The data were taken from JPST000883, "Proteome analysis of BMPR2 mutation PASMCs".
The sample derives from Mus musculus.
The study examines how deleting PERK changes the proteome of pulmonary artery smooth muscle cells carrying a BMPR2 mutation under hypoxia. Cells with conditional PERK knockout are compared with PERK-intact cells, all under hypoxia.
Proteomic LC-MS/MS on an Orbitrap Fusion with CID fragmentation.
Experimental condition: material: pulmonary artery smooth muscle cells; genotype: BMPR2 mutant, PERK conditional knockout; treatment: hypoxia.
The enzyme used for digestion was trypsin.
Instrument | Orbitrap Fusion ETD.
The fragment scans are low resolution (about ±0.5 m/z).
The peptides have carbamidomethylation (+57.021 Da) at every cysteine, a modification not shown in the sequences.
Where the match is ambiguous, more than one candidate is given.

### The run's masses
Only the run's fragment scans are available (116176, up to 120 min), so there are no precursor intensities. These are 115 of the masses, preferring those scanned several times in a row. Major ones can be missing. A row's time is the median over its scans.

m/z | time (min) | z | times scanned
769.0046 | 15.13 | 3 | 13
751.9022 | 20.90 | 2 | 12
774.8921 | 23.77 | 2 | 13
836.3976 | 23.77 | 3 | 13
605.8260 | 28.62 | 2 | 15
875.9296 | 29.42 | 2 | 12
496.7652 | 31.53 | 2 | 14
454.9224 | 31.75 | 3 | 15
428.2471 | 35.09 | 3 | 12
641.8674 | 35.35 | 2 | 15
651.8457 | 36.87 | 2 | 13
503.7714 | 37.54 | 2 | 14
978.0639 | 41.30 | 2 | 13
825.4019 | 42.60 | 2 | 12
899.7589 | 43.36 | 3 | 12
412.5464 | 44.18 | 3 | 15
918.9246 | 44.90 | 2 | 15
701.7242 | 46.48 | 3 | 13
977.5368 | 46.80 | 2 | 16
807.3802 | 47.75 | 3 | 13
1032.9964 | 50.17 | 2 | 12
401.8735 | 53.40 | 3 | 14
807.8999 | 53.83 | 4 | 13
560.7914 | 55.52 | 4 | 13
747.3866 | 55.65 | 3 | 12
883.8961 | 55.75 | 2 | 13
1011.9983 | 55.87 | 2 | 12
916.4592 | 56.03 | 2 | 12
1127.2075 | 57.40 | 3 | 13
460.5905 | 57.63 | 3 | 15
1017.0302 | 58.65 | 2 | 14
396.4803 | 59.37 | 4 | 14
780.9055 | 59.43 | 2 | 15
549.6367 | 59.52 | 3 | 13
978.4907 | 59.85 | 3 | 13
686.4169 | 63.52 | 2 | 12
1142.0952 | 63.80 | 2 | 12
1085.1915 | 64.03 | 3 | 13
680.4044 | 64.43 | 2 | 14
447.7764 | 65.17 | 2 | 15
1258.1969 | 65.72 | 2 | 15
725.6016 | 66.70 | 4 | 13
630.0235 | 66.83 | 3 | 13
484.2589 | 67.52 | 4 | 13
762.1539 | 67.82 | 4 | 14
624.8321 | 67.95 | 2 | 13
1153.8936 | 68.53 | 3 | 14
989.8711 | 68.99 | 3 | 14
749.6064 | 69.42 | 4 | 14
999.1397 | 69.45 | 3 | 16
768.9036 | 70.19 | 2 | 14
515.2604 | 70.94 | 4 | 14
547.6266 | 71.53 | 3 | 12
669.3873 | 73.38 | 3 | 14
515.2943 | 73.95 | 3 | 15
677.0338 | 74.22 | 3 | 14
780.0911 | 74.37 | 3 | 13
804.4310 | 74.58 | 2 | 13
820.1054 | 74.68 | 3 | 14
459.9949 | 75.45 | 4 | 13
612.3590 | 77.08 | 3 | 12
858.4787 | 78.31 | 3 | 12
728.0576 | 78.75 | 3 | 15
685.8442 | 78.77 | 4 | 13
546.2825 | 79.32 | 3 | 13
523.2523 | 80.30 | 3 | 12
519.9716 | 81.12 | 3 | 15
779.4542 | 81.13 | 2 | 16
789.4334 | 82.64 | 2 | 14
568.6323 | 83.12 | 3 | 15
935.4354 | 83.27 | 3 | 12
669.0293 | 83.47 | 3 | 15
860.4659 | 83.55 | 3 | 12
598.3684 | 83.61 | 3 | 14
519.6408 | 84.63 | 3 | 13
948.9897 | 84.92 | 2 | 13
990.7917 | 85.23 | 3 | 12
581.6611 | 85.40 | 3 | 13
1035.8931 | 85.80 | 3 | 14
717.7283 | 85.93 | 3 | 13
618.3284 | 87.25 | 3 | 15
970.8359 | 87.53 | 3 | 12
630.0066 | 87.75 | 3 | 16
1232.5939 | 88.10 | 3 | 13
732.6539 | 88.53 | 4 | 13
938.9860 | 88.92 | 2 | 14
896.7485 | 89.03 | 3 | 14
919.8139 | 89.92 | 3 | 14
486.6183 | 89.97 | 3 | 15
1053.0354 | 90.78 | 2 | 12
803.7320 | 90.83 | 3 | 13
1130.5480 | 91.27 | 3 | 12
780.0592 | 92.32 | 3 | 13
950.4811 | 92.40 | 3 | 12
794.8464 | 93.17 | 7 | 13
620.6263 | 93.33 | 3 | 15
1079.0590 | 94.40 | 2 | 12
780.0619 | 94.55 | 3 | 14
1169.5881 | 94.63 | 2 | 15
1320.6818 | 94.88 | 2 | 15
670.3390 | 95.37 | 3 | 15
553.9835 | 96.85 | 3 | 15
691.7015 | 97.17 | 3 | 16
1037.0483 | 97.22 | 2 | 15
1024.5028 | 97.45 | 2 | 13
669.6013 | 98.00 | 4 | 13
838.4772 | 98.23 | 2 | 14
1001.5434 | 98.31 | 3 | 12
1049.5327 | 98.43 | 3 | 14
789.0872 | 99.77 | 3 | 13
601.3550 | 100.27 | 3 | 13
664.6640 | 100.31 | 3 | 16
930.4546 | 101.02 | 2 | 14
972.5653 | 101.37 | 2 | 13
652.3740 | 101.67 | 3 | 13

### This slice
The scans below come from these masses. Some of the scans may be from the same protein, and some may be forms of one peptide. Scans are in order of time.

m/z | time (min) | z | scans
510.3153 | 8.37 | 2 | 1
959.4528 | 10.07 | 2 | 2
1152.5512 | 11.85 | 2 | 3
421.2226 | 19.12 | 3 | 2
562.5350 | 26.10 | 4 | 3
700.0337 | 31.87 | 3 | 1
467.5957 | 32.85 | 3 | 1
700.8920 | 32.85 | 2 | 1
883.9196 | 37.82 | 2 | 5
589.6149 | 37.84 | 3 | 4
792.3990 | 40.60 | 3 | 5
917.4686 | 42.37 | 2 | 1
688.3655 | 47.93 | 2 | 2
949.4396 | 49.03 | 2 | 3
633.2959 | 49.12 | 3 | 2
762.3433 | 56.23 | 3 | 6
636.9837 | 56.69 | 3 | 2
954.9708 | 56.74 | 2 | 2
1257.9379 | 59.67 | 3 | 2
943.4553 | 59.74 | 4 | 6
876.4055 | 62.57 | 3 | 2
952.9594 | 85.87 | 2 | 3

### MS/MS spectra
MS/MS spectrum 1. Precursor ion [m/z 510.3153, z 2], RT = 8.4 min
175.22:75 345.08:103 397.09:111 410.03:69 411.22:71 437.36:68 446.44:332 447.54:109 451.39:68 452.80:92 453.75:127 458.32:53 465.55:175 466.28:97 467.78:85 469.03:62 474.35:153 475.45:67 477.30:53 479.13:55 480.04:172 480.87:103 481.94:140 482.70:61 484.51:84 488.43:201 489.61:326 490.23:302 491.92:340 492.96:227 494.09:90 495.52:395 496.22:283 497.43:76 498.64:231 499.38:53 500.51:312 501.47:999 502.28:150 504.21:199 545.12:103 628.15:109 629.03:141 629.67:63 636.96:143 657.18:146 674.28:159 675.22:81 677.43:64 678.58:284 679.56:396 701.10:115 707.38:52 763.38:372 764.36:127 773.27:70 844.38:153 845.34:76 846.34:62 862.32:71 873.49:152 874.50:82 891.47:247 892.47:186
Annotation: 446.44: y8++ | 477.30: b4 | 501.47: prec-H2O++ | 677.43: b6 | 763.38: y7 | 764.36: y7 iso1 | 873.49: b8 | 874.50: b8 iso1 | 891.47: y8
Sequences that fit:
1) KKGYVTPVK, 95%

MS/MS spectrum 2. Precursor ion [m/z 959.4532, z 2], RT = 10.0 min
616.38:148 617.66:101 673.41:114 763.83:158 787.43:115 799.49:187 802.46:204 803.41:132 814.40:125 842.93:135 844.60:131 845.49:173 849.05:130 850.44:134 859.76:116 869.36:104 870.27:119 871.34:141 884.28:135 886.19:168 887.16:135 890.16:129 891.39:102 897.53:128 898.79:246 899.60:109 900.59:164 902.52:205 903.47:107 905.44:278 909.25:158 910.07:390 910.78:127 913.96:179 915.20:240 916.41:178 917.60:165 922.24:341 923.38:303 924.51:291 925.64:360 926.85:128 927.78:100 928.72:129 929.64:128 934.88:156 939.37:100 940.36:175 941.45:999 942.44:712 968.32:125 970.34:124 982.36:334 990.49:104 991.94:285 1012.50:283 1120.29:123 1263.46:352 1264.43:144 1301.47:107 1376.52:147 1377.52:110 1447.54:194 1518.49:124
Annotation: 799.49: b9 | 925.64: y8 | 982.36: y9 | 1263.46: y12 | 1264.43: y12 iso1 | 1376.52: y13 | 1377.52: y13 iso1 | 1447.54: y14 | 1518.49: y15
Sequences that fit:
1) AKEAAALGSHGSCSSEVEK, 99%

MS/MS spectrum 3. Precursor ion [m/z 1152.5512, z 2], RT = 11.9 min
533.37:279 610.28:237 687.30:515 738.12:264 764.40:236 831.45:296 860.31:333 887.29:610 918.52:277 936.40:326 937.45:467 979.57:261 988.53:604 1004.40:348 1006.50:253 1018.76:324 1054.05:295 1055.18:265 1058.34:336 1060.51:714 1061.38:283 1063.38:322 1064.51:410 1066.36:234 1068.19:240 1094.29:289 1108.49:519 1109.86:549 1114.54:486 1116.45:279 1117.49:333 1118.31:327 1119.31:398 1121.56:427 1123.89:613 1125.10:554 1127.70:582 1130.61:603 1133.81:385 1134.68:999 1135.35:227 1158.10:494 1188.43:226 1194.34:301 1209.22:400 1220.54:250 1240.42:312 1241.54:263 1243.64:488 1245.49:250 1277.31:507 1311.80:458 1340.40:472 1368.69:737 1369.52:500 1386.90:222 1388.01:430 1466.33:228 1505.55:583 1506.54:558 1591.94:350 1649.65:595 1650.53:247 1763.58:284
Compared with scan 2, this peptide measures about 386.20 Da heavier. Shifted by that mass: that scan's y8 to 1311.80 (y11 here), y9 to 1368.69 (y12 here), y12 to 1649.65 (y15 here).
Annotation: 533.37: y4 | 918.52: b10-H2O | 936.40: b10 | 979.57: y19-H2O++ | 988.53: y19++ | 1064.51: y9 | 1240.42: b13 | 1241.54: b13 iso1 | 1311.80: y11 | 1368.69: y12 | 1369.52: y12 iso1 | 1505.55: y13 | 1506.54: y13 iso1 | 1649.65: y15 | 1650.53: y15 iso1
Sequences that fit:
1) AKEAAALGSHGSCSSEVEKETR, 90%

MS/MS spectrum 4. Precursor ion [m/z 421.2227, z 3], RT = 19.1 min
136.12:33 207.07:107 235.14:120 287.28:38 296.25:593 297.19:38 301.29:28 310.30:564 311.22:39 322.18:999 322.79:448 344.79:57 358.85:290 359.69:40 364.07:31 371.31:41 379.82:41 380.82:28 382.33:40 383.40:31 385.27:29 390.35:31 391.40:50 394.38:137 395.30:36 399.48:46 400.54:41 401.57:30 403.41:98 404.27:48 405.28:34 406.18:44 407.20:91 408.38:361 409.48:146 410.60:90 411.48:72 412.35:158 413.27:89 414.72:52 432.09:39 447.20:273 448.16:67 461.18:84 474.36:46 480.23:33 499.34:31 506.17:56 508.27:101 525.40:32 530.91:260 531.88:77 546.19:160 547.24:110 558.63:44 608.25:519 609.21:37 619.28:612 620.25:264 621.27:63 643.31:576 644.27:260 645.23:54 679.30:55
Annotation: 136.12: Y immonium | 310.30: b5++ | 322.18: y6++ | 358.85: b6++ | 408.38: b7++ | 447.20: y4 | 448.16: y4 iso1 | 506.17: b4 | 546.19: y5 | 619.28: b5 | 620.25: b5 iso1 | 643.31: y6 | 644.27: y6 iso1
Sequences that fit:
1) GYREIPVGNEK, 99%

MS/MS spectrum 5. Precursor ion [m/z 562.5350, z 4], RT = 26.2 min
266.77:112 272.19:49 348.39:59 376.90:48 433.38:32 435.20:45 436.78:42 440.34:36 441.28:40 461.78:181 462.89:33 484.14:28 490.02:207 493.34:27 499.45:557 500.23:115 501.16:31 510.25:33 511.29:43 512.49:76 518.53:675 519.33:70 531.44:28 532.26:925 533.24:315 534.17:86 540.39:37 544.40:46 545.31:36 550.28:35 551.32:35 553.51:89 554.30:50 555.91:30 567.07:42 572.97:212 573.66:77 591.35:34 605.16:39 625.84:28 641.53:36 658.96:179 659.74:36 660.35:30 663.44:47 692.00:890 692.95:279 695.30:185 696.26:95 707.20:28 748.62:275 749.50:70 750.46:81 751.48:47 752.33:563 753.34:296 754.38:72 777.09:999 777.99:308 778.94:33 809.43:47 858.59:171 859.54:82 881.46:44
Annotation: -
Sequences that fit: none found

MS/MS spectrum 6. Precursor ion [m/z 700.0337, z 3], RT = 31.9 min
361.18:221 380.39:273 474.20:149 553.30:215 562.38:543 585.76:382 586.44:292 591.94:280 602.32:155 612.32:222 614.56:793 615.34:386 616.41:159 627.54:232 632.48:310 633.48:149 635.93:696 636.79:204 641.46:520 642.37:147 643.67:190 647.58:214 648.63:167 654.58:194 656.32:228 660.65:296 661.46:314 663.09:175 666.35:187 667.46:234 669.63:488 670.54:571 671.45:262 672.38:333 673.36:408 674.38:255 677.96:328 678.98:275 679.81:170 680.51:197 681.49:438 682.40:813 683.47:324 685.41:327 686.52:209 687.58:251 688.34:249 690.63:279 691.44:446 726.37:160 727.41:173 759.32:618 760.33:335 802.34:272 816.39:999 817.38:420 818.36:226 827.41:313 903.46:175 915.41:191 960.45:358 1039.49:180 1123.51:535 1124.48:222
Annotation: 380.39: y7++ | 591.94: b11++ | 635.93: y12++ | 641.46: b12++ | 669.63: b13++ | 726.37: b7 | 759.32: y7 | 760.33: y7 iso1 | 816.39: y8 | 817.38: y8 iso1 | 827.41: b8 | 915.41: y9
Sequences that fit:
1) VIKADAQTPEEVGPSEASLR as its M+1 isotope, 85%
2) something unlisted, 15%

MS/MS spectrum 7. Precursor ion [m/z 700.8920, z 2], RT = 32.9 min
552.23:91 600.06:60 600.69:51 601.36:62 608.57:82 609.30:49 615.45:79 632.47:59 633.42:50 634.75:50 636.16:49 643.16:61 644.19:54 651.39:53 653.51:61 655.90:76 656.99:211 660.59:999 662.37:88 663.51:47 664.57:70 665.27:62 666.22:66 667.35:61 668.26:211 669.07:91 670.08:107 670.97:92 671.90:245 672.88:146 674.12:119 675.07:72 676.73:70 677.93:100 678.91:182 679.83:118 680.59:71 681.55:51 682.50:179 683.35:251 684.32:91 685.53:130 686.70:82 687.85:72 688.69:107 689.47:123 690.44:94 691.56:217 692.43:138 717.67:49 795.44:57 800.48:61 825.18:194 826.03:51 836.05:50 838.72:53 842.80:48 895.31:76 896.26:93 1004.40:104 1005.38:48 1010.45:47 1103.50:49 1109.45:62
Annotation: 660.59: y5 | 1004.40: y8 | 1005.38: y8 iso1 | 1103.50: y9
Sequences that fit:
1) ALLVTDQDEKLR, 90%

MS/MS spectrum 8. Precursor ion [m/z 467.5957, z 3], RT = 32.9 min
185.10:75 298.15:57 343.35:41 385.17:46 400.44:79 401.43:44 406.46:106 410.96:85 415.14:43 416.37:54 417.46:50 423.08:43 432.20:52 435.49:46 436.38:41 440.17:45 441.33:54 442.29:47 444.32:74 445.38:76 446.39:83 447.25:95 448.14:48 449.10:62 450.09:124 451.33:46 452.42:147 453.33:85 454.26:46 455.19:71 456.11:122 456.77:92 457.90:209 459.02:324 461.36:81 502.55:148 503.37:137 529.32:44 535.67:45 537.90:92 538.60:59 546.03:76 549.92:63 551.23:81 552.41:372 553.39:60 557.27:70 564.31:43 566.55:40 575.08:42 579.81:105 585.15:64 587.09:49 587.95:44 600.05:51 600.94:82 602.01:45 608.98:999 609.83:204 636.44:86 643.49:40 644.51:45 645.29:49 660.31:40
Annotation: 185.10: b2 | 406.46: y10+++ | 416.37: y3 | 452.42: y7++ | 552.41: y9++ | 608.98: y10++ | 660.31: y5
Sequences that fit:
1) ALLVTDQDEKLR, 98%

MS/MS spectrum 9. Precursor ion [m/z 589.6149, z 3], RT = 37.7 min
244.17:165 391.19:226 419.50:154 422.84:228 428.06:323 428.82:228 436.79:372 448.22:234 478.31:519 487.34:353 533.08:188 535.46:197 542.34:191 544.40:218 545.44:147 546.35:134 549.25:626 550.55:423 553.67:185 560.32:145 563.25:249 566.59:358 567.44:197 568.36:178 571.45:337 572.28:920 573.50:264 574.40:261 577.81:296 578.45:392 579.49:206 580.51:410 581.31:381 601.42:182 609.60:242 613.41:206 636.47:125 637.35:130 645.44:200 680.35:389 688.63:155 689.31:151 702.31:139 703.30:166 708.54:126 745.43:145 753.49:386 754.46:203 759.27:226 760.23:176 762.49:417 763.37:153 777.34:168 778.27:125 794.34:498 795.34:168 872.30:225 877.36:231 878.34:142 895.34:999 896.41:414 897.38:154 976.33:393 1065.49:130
Annotation: 244.17: y2 | 391.19: y3 | 436.79: b8++ | 448.22: y8++ | 478.31: y4 | 487.34: b9++ | 542.34: b5 | 544.40: b10++ | 549.25: y5 | 613.41: y11++ | 645.44: b12++ | 680.35: y6 | 702.31: b6 | 759.27: b7 | 762.49: b14++ | 777.34: y7-NH3 | 794.34: y7 | 795.34: y7 iso1 | 872.30: b8 | 895.34: y8 | 896.41: y8 iso1 | 1065.49: y10
Sequences that fit:
1) NKNNACGITNMASFPK, 99%

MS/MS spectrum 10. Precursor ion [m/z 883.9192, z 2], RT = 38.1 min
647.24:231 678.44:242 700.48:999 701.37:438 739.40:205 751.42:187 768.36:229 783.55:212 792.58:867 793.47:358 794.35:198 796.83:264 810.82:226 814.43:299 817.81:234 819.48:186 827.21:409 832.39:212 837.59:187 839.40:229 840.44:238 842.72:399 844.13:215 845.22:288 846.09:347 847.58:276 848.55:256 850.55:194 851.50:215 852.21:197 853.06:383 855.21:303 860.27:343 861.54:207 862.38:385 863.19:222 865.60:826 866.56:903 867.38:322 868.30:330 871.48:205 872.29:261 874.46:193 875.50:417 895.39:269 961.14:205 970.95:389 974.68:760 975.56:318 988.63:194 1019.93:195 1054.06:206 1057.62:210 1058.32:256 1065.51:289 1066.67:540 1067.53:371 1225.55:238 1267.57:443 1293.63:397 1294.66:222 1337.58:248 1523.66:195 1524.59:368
The same neutral mass as scan 9, in a different charge state and at about the same time. Recurring here: scan 9's b8, y8 and y10.
Annotation: 827.21: y15++ | 872.29: b8 | 895.39: y8 | 1065.51: y10 | 1225.55: y11 | 1523.66: b14 | 1524.59: y14
Sequences that fit:
1) NKNNACGITNMASFPK, 90%

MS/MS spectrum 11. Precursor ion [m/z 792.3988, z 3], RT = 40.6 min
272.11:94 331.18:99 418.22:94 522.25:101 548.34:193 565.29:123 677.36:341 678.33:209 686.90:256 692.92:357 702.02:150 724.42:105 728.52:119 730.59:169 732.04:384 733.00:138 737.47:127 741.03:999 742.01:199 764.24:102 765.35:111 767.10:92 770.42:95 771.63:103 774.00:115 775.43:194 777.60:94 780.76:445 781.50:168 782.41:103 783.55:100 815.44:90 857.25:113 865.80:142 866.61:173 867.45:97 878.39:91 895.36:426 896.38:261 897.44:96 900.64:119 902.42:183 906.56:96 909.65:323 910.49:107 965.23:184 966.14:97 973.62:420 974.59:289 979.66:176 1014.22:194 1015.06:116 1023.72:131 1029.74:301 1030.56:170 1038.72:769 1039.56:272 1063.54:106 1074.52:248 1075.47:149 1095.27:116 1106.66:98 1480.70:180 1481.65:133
Annotation: -
Sequences that fit: not identified

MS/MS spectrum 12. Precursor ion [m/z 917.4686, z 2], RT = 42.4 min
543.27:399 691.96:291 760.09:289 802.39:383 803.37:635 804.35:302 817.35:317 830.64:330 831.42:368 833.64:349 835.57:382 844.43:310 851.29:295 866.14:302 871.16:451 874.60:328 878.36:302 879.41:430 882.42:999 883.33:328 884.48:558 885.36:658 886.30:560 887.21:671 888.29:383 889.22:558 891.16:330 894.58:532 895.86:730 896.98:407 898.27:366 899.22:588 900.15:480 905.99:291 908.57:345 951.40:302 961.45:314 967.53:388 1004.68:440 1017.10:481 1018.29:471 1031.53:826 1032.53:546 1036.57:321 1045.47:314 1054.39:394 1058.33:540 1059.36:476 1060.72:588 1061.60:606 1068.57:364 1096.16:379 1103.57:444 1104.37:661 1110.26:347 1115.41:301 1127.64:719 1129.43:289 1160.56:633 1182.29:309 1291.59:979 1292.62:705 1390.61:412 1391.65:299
Annotation: 543.27: b5 | 760.09: y13++ | 802.39: y7 | 803.37: b7 | 804.35: b7 iso1 | 817.35: y14++ | 908.57: prec-H2O++ | 1031.53: y9 | 1103.57: b10 | 1160.56: y10 | 1291.59: y11 | 1292.62: y11 iso1 | 1390.61: y12 | 1391.65: y12 iso1
Sequences that fit:
1) SLDKVMETQAQVDELK, 99%

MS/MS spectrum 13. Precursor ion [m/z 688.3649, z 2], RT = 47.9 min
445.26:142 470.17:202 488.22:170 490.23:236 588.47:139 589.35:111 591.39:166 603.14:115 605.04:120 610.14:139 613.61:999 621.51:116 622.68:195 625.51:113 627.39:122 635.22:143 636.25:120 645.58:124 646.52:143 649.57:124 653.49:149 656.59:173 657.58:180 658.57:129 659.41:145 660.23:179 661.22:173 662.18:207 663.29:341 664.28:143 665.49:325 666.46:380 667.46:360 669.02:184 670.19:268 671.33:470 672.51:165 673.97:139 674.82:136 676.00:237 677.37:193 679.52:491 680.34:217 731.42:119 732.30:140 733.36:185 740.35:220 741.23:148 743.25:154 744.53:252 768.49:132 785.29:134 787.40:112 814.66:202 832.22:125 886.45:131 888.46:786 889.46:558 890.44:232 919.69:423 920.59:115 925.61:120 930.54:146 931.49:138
Annotation: 470.17: b5-H2O | 488.22: b5 | 490.23: y4 | 591.39: y5 | 679.52: prec-H2O++ | 785.29: b8 | 886.45: b9 | 888.46: y8 | 889.46: y8 iso1
Sequences that fit:
1) SLGTEPSLTPAFR, 90%

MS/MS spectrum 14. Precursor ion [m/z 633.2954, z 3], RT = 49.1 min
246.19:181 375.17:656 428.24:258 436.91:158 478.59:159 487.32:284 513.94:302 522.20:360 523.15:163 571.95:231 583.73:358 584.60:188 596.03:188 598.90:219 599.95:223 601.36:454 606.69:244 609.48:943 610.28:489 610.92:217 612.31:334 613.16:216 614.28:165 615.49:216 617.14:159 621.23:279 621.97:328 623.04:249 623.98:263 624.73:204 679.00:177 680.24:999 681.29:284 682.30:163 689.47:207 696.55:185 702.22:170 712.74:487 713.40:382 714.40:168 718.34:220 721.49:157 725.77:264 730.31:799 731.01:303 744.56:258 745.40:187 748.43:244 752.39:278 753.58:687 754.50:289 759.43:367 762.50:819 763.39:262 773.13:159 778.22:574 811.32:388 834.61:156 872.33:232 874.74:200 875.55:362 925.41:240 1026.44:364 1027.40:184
Compared with scan 9, this peptide measures about 131.04 Da heavier. Shared peaks include that scan's b6, b7, b8, b8++, b9++ and b14++. Shifted by that mass: that scan's y2 to 375.17 (y3 here), y3 to 522.20 (y4 here), y5 to 680.24 (y6 here), y6 to 811.32 (y7 here), y7 to 925.41 (y8 here).
Annotation: 375.17: y3 | 436.91: b8++ | 487.32: b9++ | 513.94: y9++ | 522.20: y4 | 523.15: y4 iso1 | 583.73: b16+++ | 598.90: y11++ | 679.00: y12++ | 680.24: y6 | 681.29: y6 iso1 | 702.22: b6 | 759.43: b7 | 762.50: b14++ | 811.32: y7 | 872.33: b8 | 925.41: y8 | 1026.44: y9 | 1027.40: y9 iso1
Sequences that fit:
1) NKNNACGITNMASFPKM, 99%

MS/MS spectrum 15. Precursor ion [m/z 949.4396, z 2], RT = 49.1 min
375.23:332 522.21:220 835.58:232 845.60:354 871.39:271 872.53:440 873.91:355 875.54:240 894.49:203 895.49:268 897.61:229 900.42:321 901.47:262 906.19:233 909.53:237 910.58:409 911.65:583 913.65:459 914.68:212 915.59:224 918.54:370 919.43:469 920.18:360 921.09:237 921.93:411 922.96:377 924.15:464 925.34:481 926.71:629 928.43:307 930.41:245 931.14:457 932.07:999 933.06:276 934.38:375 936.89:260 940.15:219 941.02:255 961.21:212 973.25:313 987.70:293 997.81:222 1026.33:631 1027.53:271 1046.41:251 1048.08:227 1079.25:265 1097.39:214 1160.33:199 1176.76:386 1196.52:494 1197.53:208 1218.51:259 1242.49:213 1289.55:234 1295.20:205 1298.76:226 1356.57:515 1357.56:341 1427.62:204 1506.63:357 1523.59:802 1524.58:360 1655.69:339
The same neutral mass as scan 14, in a different charge state and at about the same time. Recurring here: scan 14's y3, y4, y8 and y9.
Annotation: 375.23: y3 | 522.21: y4 | 925.34: y8 | 973.25: b9 | 1026.33: y9 | 1027.53: y9 iso1 | 1196.52: y11 | 1197.53: y11 iso1 | 1218.51: b11 | 1289.55: b12 | 1356.57: y12 | 1357.56: y12 iso1 | 1427.62: y13 | 1506.63: b14-NH3 | 1523.59: b14 | 1524.58: b14 iso1 | 1655.69: y15
Sequences that fit:
1) NKNNACGITNMASFPKM, 99%

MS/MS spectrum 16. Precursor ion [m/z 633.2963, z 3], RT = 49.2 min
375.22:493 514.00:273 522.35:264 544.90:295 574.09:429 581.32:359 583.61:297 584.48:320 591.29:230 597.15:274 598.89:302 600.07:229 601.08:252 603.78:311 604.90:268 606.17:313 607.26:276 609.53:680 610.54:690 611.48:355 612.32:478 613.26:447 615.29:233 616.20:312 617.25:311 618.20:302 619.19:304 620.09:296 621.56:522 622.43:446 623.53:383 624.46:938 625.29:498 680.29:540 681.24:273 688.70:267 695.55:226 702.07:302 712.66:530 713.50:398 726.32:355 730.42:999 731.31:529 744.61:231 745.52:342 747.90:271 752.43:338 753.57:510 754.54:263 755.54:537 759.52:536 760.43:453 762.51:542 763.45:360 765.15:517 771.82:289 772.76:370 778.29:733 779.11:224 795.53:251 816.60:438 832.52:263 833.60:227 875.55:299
The same precursor as scan 14 and at about the same time. The peaks in common include scan 14's b7, b14++, y3, y4, y6, y9++ and y11++.
Annotation: 375.22: y3 | 514.00: y9++ | 522.35: y4 | 591.29: y5-H2O | 598.89: y11++ | 601.08: b11-H2O++ | 609.53: y5 | 680.29: y6 | 681.24: y6 iso1 | 759.52: b7 | 762.51: b14++ | 771.82: y14++
Sequences that fit:
1) NKNNACGITNMASFPKM, 99%

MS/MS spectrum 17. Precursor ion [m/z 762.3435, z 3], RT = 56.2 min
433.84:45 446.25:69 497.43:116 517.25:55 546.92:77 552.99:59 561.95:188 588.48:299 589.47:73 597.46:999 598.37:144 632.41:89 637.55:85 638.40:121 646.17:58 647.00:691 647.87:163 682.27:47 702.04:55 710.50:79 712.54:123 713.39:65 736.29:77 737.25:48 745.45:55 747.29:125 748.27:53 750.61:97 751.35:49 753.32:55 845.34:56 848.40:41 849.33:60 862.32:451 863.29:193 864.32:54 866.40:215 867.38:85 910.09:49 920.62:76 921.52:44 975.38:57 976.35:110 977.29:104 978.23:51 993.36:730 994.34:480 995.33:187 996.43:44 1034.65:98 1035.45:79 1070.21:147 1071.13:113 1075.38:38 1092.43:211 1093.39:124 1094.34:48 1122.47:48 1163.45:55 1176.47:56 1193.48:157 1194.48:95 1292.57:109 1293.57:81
Annotation: 446.25: y4 | 497.43: y9++ | 517.25: y5 | 546.92: y10++ | 561.95: b9++ | 588.48: b10-H2O++ | 597.46: b10++ | 632.41: y6 | 646.17: y12++ | 647.00: b11++ | 682.27: b5 | 710.50: y13++ | 712.54: b12++ | 736.29: b6-NH3 | 737.25: b6-NH3 iso1 | 747.29: y7 | 748.27: y7 iso1 | 753.32: b6 | 845.34: y8-NH3 | 848.40: b7-H2O | 849.33: b7-NH3 | 862.32: y8 | 863.29: y8 iso1 | 866.40: b7 or y16++ | 975.38: y9-H2O | 976.35: y9-NH3 or b8-H2O | 993.36: y9 | 1034.65: b18++ | 1070.21: b19++ or y19-H2O++ | 1075.38: y10-NH3 | 1092.43: y10 | 1093.39: y10 iso1 | 1122.47: b9 | 1163.45: y11 | 1176.47: b10-NH3 | 1193.48: b10 | 1194.48: b10 iso1 | 1292.57: b11 | 1293.57: b11 iso1
Sequences that fit:
1) QFYDQALQQAVMDDDANNAK, 99%

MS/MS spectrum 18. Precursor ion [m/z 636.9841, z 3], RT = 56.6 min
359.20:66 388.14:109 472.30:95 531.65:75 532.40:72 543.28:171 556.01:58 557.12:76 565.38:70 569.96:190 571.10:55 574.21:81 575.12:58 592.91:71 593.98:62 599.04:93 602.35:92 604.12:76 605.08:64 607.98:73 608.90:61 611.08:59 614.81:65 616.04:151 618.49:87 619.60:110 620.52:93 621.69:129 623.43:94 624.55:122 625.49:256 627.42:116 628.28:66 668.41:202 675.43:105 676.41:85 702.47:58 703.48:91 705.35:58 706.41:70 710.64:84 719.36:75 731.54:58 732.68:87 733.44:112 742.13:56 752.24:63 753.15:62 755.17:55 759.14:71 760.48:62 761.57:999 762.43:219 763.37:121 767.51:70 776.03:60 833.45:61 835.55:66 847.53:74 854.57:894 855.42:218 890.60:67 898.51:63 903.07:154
Annotation: 359.20: y3 | 388.14: b3 | 472.30: y4 | 543.28: y5 | 574.21: b5 | 599.04: y16+++ | 602.35: b11++ | 668.41: y12++ | 706.41: y6 | 719.36: b13++ | 761.57: y14++ | 854.57: y15++
Sequences that fit:
1) NSWGESWGNKGYALLAR, 99%

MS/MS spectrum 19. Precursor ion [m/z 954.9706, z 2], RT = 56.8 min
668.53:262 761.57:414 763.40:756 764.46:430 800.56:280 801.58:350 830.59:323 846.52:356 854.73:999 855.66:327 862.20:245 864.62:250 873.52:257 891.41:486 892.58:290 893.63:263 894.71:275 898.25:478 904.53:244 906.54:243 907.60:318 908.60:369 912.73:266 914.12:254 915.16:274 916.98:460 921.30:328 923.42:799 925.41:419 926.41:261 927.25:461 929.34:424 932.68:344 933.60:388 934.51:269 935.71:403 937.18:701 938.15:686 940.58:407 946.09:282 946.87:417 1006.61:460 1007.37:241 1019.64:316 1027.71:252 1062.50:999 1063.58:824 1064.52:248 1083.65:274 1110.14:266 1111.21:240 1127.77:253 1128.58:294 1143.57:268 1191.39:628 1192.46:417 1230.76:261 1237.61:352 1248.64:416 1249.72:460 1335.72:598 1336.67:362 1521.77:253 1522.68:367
Annotation: 668.53: y12++ | 761.57: y14++ | 763.40: y7 | 764.46: y7 iso1 | 873.52: y8-H2O | 891.41: y8 | 892.58: y8 iso1 | 946.09: prec-H2O++ | 1062.50: y10 | 1063.58: y10 iso1 | 1248.64: y11 | 1335.72: y12 | 1336.67: y12 iso1 | 1521.77: y14
Sequences that fit:
1) NSWGESWGNKGYALLAR, 99%

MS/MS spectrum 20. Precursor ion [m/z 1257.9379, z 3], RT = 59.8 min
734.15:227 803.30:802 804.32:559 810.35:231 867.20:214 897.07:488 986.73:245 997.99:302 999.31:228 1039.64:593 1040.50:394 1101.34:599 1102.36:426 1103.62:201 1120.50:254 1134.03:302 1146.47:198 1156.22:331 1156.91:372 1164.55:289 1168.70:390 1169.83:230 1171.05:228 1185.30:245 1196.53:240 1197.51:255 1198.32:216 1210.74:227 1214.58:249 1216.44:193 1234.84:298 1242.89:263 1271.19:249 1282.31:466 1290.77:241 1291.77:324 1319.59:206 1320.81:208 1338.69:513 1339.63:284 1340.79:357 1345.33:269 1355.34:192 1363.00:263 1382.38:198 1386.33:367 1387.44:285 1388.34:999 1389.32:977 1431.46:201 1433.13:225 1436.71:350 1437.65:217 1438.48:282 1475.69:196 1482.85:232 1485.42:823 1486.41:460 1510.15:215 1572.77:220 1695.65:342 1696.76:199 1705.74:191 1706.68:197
Annotation: -
Sequences that fit: not identified

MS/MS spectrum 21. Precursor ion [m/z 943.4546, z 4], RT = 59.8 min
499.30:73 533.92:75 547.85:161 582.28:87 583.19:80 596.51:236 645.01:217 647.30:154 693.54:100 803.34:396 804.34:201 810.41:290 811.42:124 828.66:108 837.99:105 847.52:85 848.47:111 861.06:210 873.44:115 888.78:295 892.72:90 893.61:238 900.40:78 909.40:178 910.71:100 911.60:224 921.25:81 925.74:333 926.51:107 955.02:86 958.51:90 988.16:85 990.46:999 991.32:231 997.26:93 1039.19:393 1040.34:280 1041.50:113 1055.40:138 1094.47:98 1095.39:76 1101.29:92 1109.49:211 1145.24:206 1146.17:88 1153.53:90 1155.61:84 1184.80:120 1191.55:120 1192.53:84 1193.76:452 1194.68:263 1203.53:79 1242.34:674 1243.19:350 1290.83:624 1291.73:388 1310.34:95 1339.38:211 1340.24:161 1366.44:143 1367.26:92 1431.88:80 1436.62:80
Annotation: 499.30: b9++ | 547.85: b10++ | 596.51: b11++ | 645.01: b12++ | 647.30: y6 | 693.54: b13++ | 803.34: b7 | 804.34: b7 iso1 | 810.41: y7 | 811.42: y7 iso1 | 828.66: y23+++ | 861.06: y24+++ | 900.40: b8 | 909.40: y8 | 925.74: y26+++ | 955.02: b27+++ | 990.46: y28+++ | 997.26: b9 or b19-H2O++ | 1039.19: y19++ | 1094.47: b10 | 1095.39: b10 iso1 | 1109.49: y31+++ | 1145.24: y21++ | 1153.53: y10 | 1191.55: b11 | 1192.53: b11 iso1 | 1193.76: y22++ | 1242.34: y23++ | 1290.83: y24++ | 1339.38: y25++ | 1366.44: b26++ | 1431.88: b27++ | 1436.62: y13
Sequences that fit:
1) YGPQYGHPPPPPPPPDYGPHADSPVLMVYGLDQSK, 99%

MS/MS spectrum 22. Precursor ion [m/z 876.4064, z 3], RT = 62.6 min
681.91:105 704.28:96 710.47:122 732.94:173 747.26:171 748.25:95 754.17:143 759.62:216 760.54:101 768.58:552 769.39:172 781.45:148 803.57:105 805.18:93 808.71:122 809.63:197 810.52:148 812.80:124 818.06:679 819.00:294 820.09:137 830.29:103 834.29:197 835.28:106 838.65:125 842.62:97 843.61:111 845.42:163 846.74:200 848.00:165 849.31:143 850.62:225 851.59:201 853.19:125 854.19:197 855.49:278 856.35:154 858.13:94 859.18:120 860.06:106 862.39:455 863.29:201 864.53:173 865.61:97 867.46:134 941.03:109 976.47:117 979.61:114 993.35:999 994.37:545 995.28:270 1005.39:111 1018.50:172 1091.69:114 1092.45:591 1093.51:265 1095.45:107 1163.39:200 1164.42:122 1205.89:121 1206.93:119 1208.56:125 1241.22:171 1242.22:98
Against scan 17, this peptide measures about 342.19 Da heavier. Recurring here: scan 17's y7, y8, y9, y10, y11 and y13++. Shifted by that mass, divided by the ion's charge: that scan's b6 to 1095.45 (b9 here), b9++ to 732.94 (b12++ here), b10++ to 768.58 (b13++ here), b11++ to 818.06 (b14++ here).
Annotation: 710.47: y13++ | 732.94: b12++ | 747.26: y7 | 748.25: y7 iso1 | 768.58: b13++ | 781.45: b6 | 818.06: b14++ | 862.39: y8 | 863.29: y8 iso1 | 941.03: b16++ | 993.35: y9 | 994.37: y9 iso1 | 1005.39: y18++ | 1091.69: b19++ | 1092.45: y10 | 1093.51: y10 iso1 | 1095.45: b9 | 1163.39: y11 | 1164.42: y11 iso1 | 1208.56: b10 | 1241.22: b22++
Sequences that fit:
1) DVKQFYDQALQQAVMDDDANNAK, 99%

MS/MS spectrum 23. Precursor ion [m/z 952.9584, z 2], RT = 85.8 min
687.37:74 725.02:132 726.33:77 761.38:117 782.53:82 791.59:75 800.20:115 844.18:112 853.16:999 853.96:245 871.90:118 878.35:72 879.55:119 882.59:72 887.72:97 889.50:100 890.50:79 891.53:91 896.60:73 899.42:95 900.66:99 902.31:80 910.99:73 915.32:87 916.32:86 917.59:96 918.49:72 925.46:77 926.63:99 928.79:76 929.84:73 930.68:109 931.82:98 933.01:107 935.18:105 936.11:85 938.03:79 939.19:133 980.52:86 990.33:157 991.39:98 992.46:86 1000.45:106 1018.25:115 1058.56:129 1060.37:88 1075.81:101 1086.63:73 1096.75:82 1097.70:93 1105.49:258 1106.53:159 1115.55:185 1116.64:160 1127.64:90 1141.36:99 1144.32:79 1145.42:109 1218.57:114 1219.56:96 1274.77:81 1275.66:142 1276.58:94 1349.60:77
Annotation: 687.37: b6 | 761.38: y5 | 853.16: y13++ | 889.50: y6 | 896.60: y14++ | 915.32: b8 | 990.33: y7 | 991.39: y7 iso1 | 1105.49: y8 | 1106.53: y8 iso1 | 1218.57: y9 | 1219.56: y9 iso1 | 1349.60: y10
Sequences that fit:
1) LSPEEMLDTQWELWK, 99%

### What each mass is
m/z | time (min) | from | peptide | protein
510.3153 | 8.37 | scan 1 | KKGYVTPVK | Ctsk
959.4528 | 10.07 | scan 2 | AKEAAALGSHGSCSSEVEK | Atp6v1g1
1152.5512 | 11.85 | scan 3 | AKEAAALGSHGSCSSEVEKETR | Atp6v1g1
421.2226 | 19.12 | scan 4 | GYREIPVGNEK | Ctsk
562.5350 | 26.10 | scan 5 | no label | -
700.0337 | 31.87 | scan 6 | VIKADAQTPEEVGPSEASLR as its M+1 isotope | Vma22
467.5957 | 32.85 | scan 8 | ALLVTDQDEKLR | Usp8
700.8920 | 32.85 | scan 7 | ALLVTDQDEKLR | Usp8
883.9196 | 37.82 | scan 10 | NKNNACGITNMASFPK | Ctsk
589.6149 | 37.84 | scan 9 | NKNNACGITNMASFPK | Ctsk
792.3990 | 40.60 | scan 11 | no label | -
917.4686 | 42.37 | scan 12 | SLDKVMETQAQVDELK | Vamp7
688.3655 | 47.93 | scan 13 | SLGTEPSLTPAFR | Itpripl2
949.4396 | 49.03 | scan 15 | NKNNACGITNMASFPKM | Ctsk
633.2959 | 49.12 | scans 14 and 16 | NKNNACGITNMASFPKM | Ctsk
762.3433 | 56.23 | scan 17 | QFYDQALQQAVMDDDANNAK | Cd81
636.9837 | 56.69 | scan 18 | NSWGESWGNKGYALLAR | Ctsk
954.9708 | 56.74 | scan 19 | NSWGESWGNKGYALLAR | Ctsk
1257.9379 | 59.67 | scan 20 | no label | -
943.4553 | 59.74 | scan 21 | YGPQYGHPPPPPPPPDYGPHADSPVLMVYGLDQSK | Hnrnpl
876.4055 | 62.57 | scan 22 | DVKQFYDQALQQAVMDDDANNAK | Cd81
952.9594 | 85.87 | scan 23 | LSPEEMLDTQWELWK | Ctsk

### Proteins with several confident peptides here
- Scans 1, 4, 9, 10, 14, 15, 16, 18, 19 and 23: 6 peptides of Cathepsin K (Ctsk, P55097). These scans cover residues 16-30, 123-131, 223-233 and 296-329 of its 329 residues.
- Scans 2 and 3: 2 peptides of V-type proton ATPase subunit G 1 (Atp6v1g1, Q9CR51). These scans cover residues 57-78 of its 118 residues.
- Scans 17 and 22: 2 peptides of CD81 antigen (Cd81, P35762). These scans cover residues 122-144 of its 236 residues.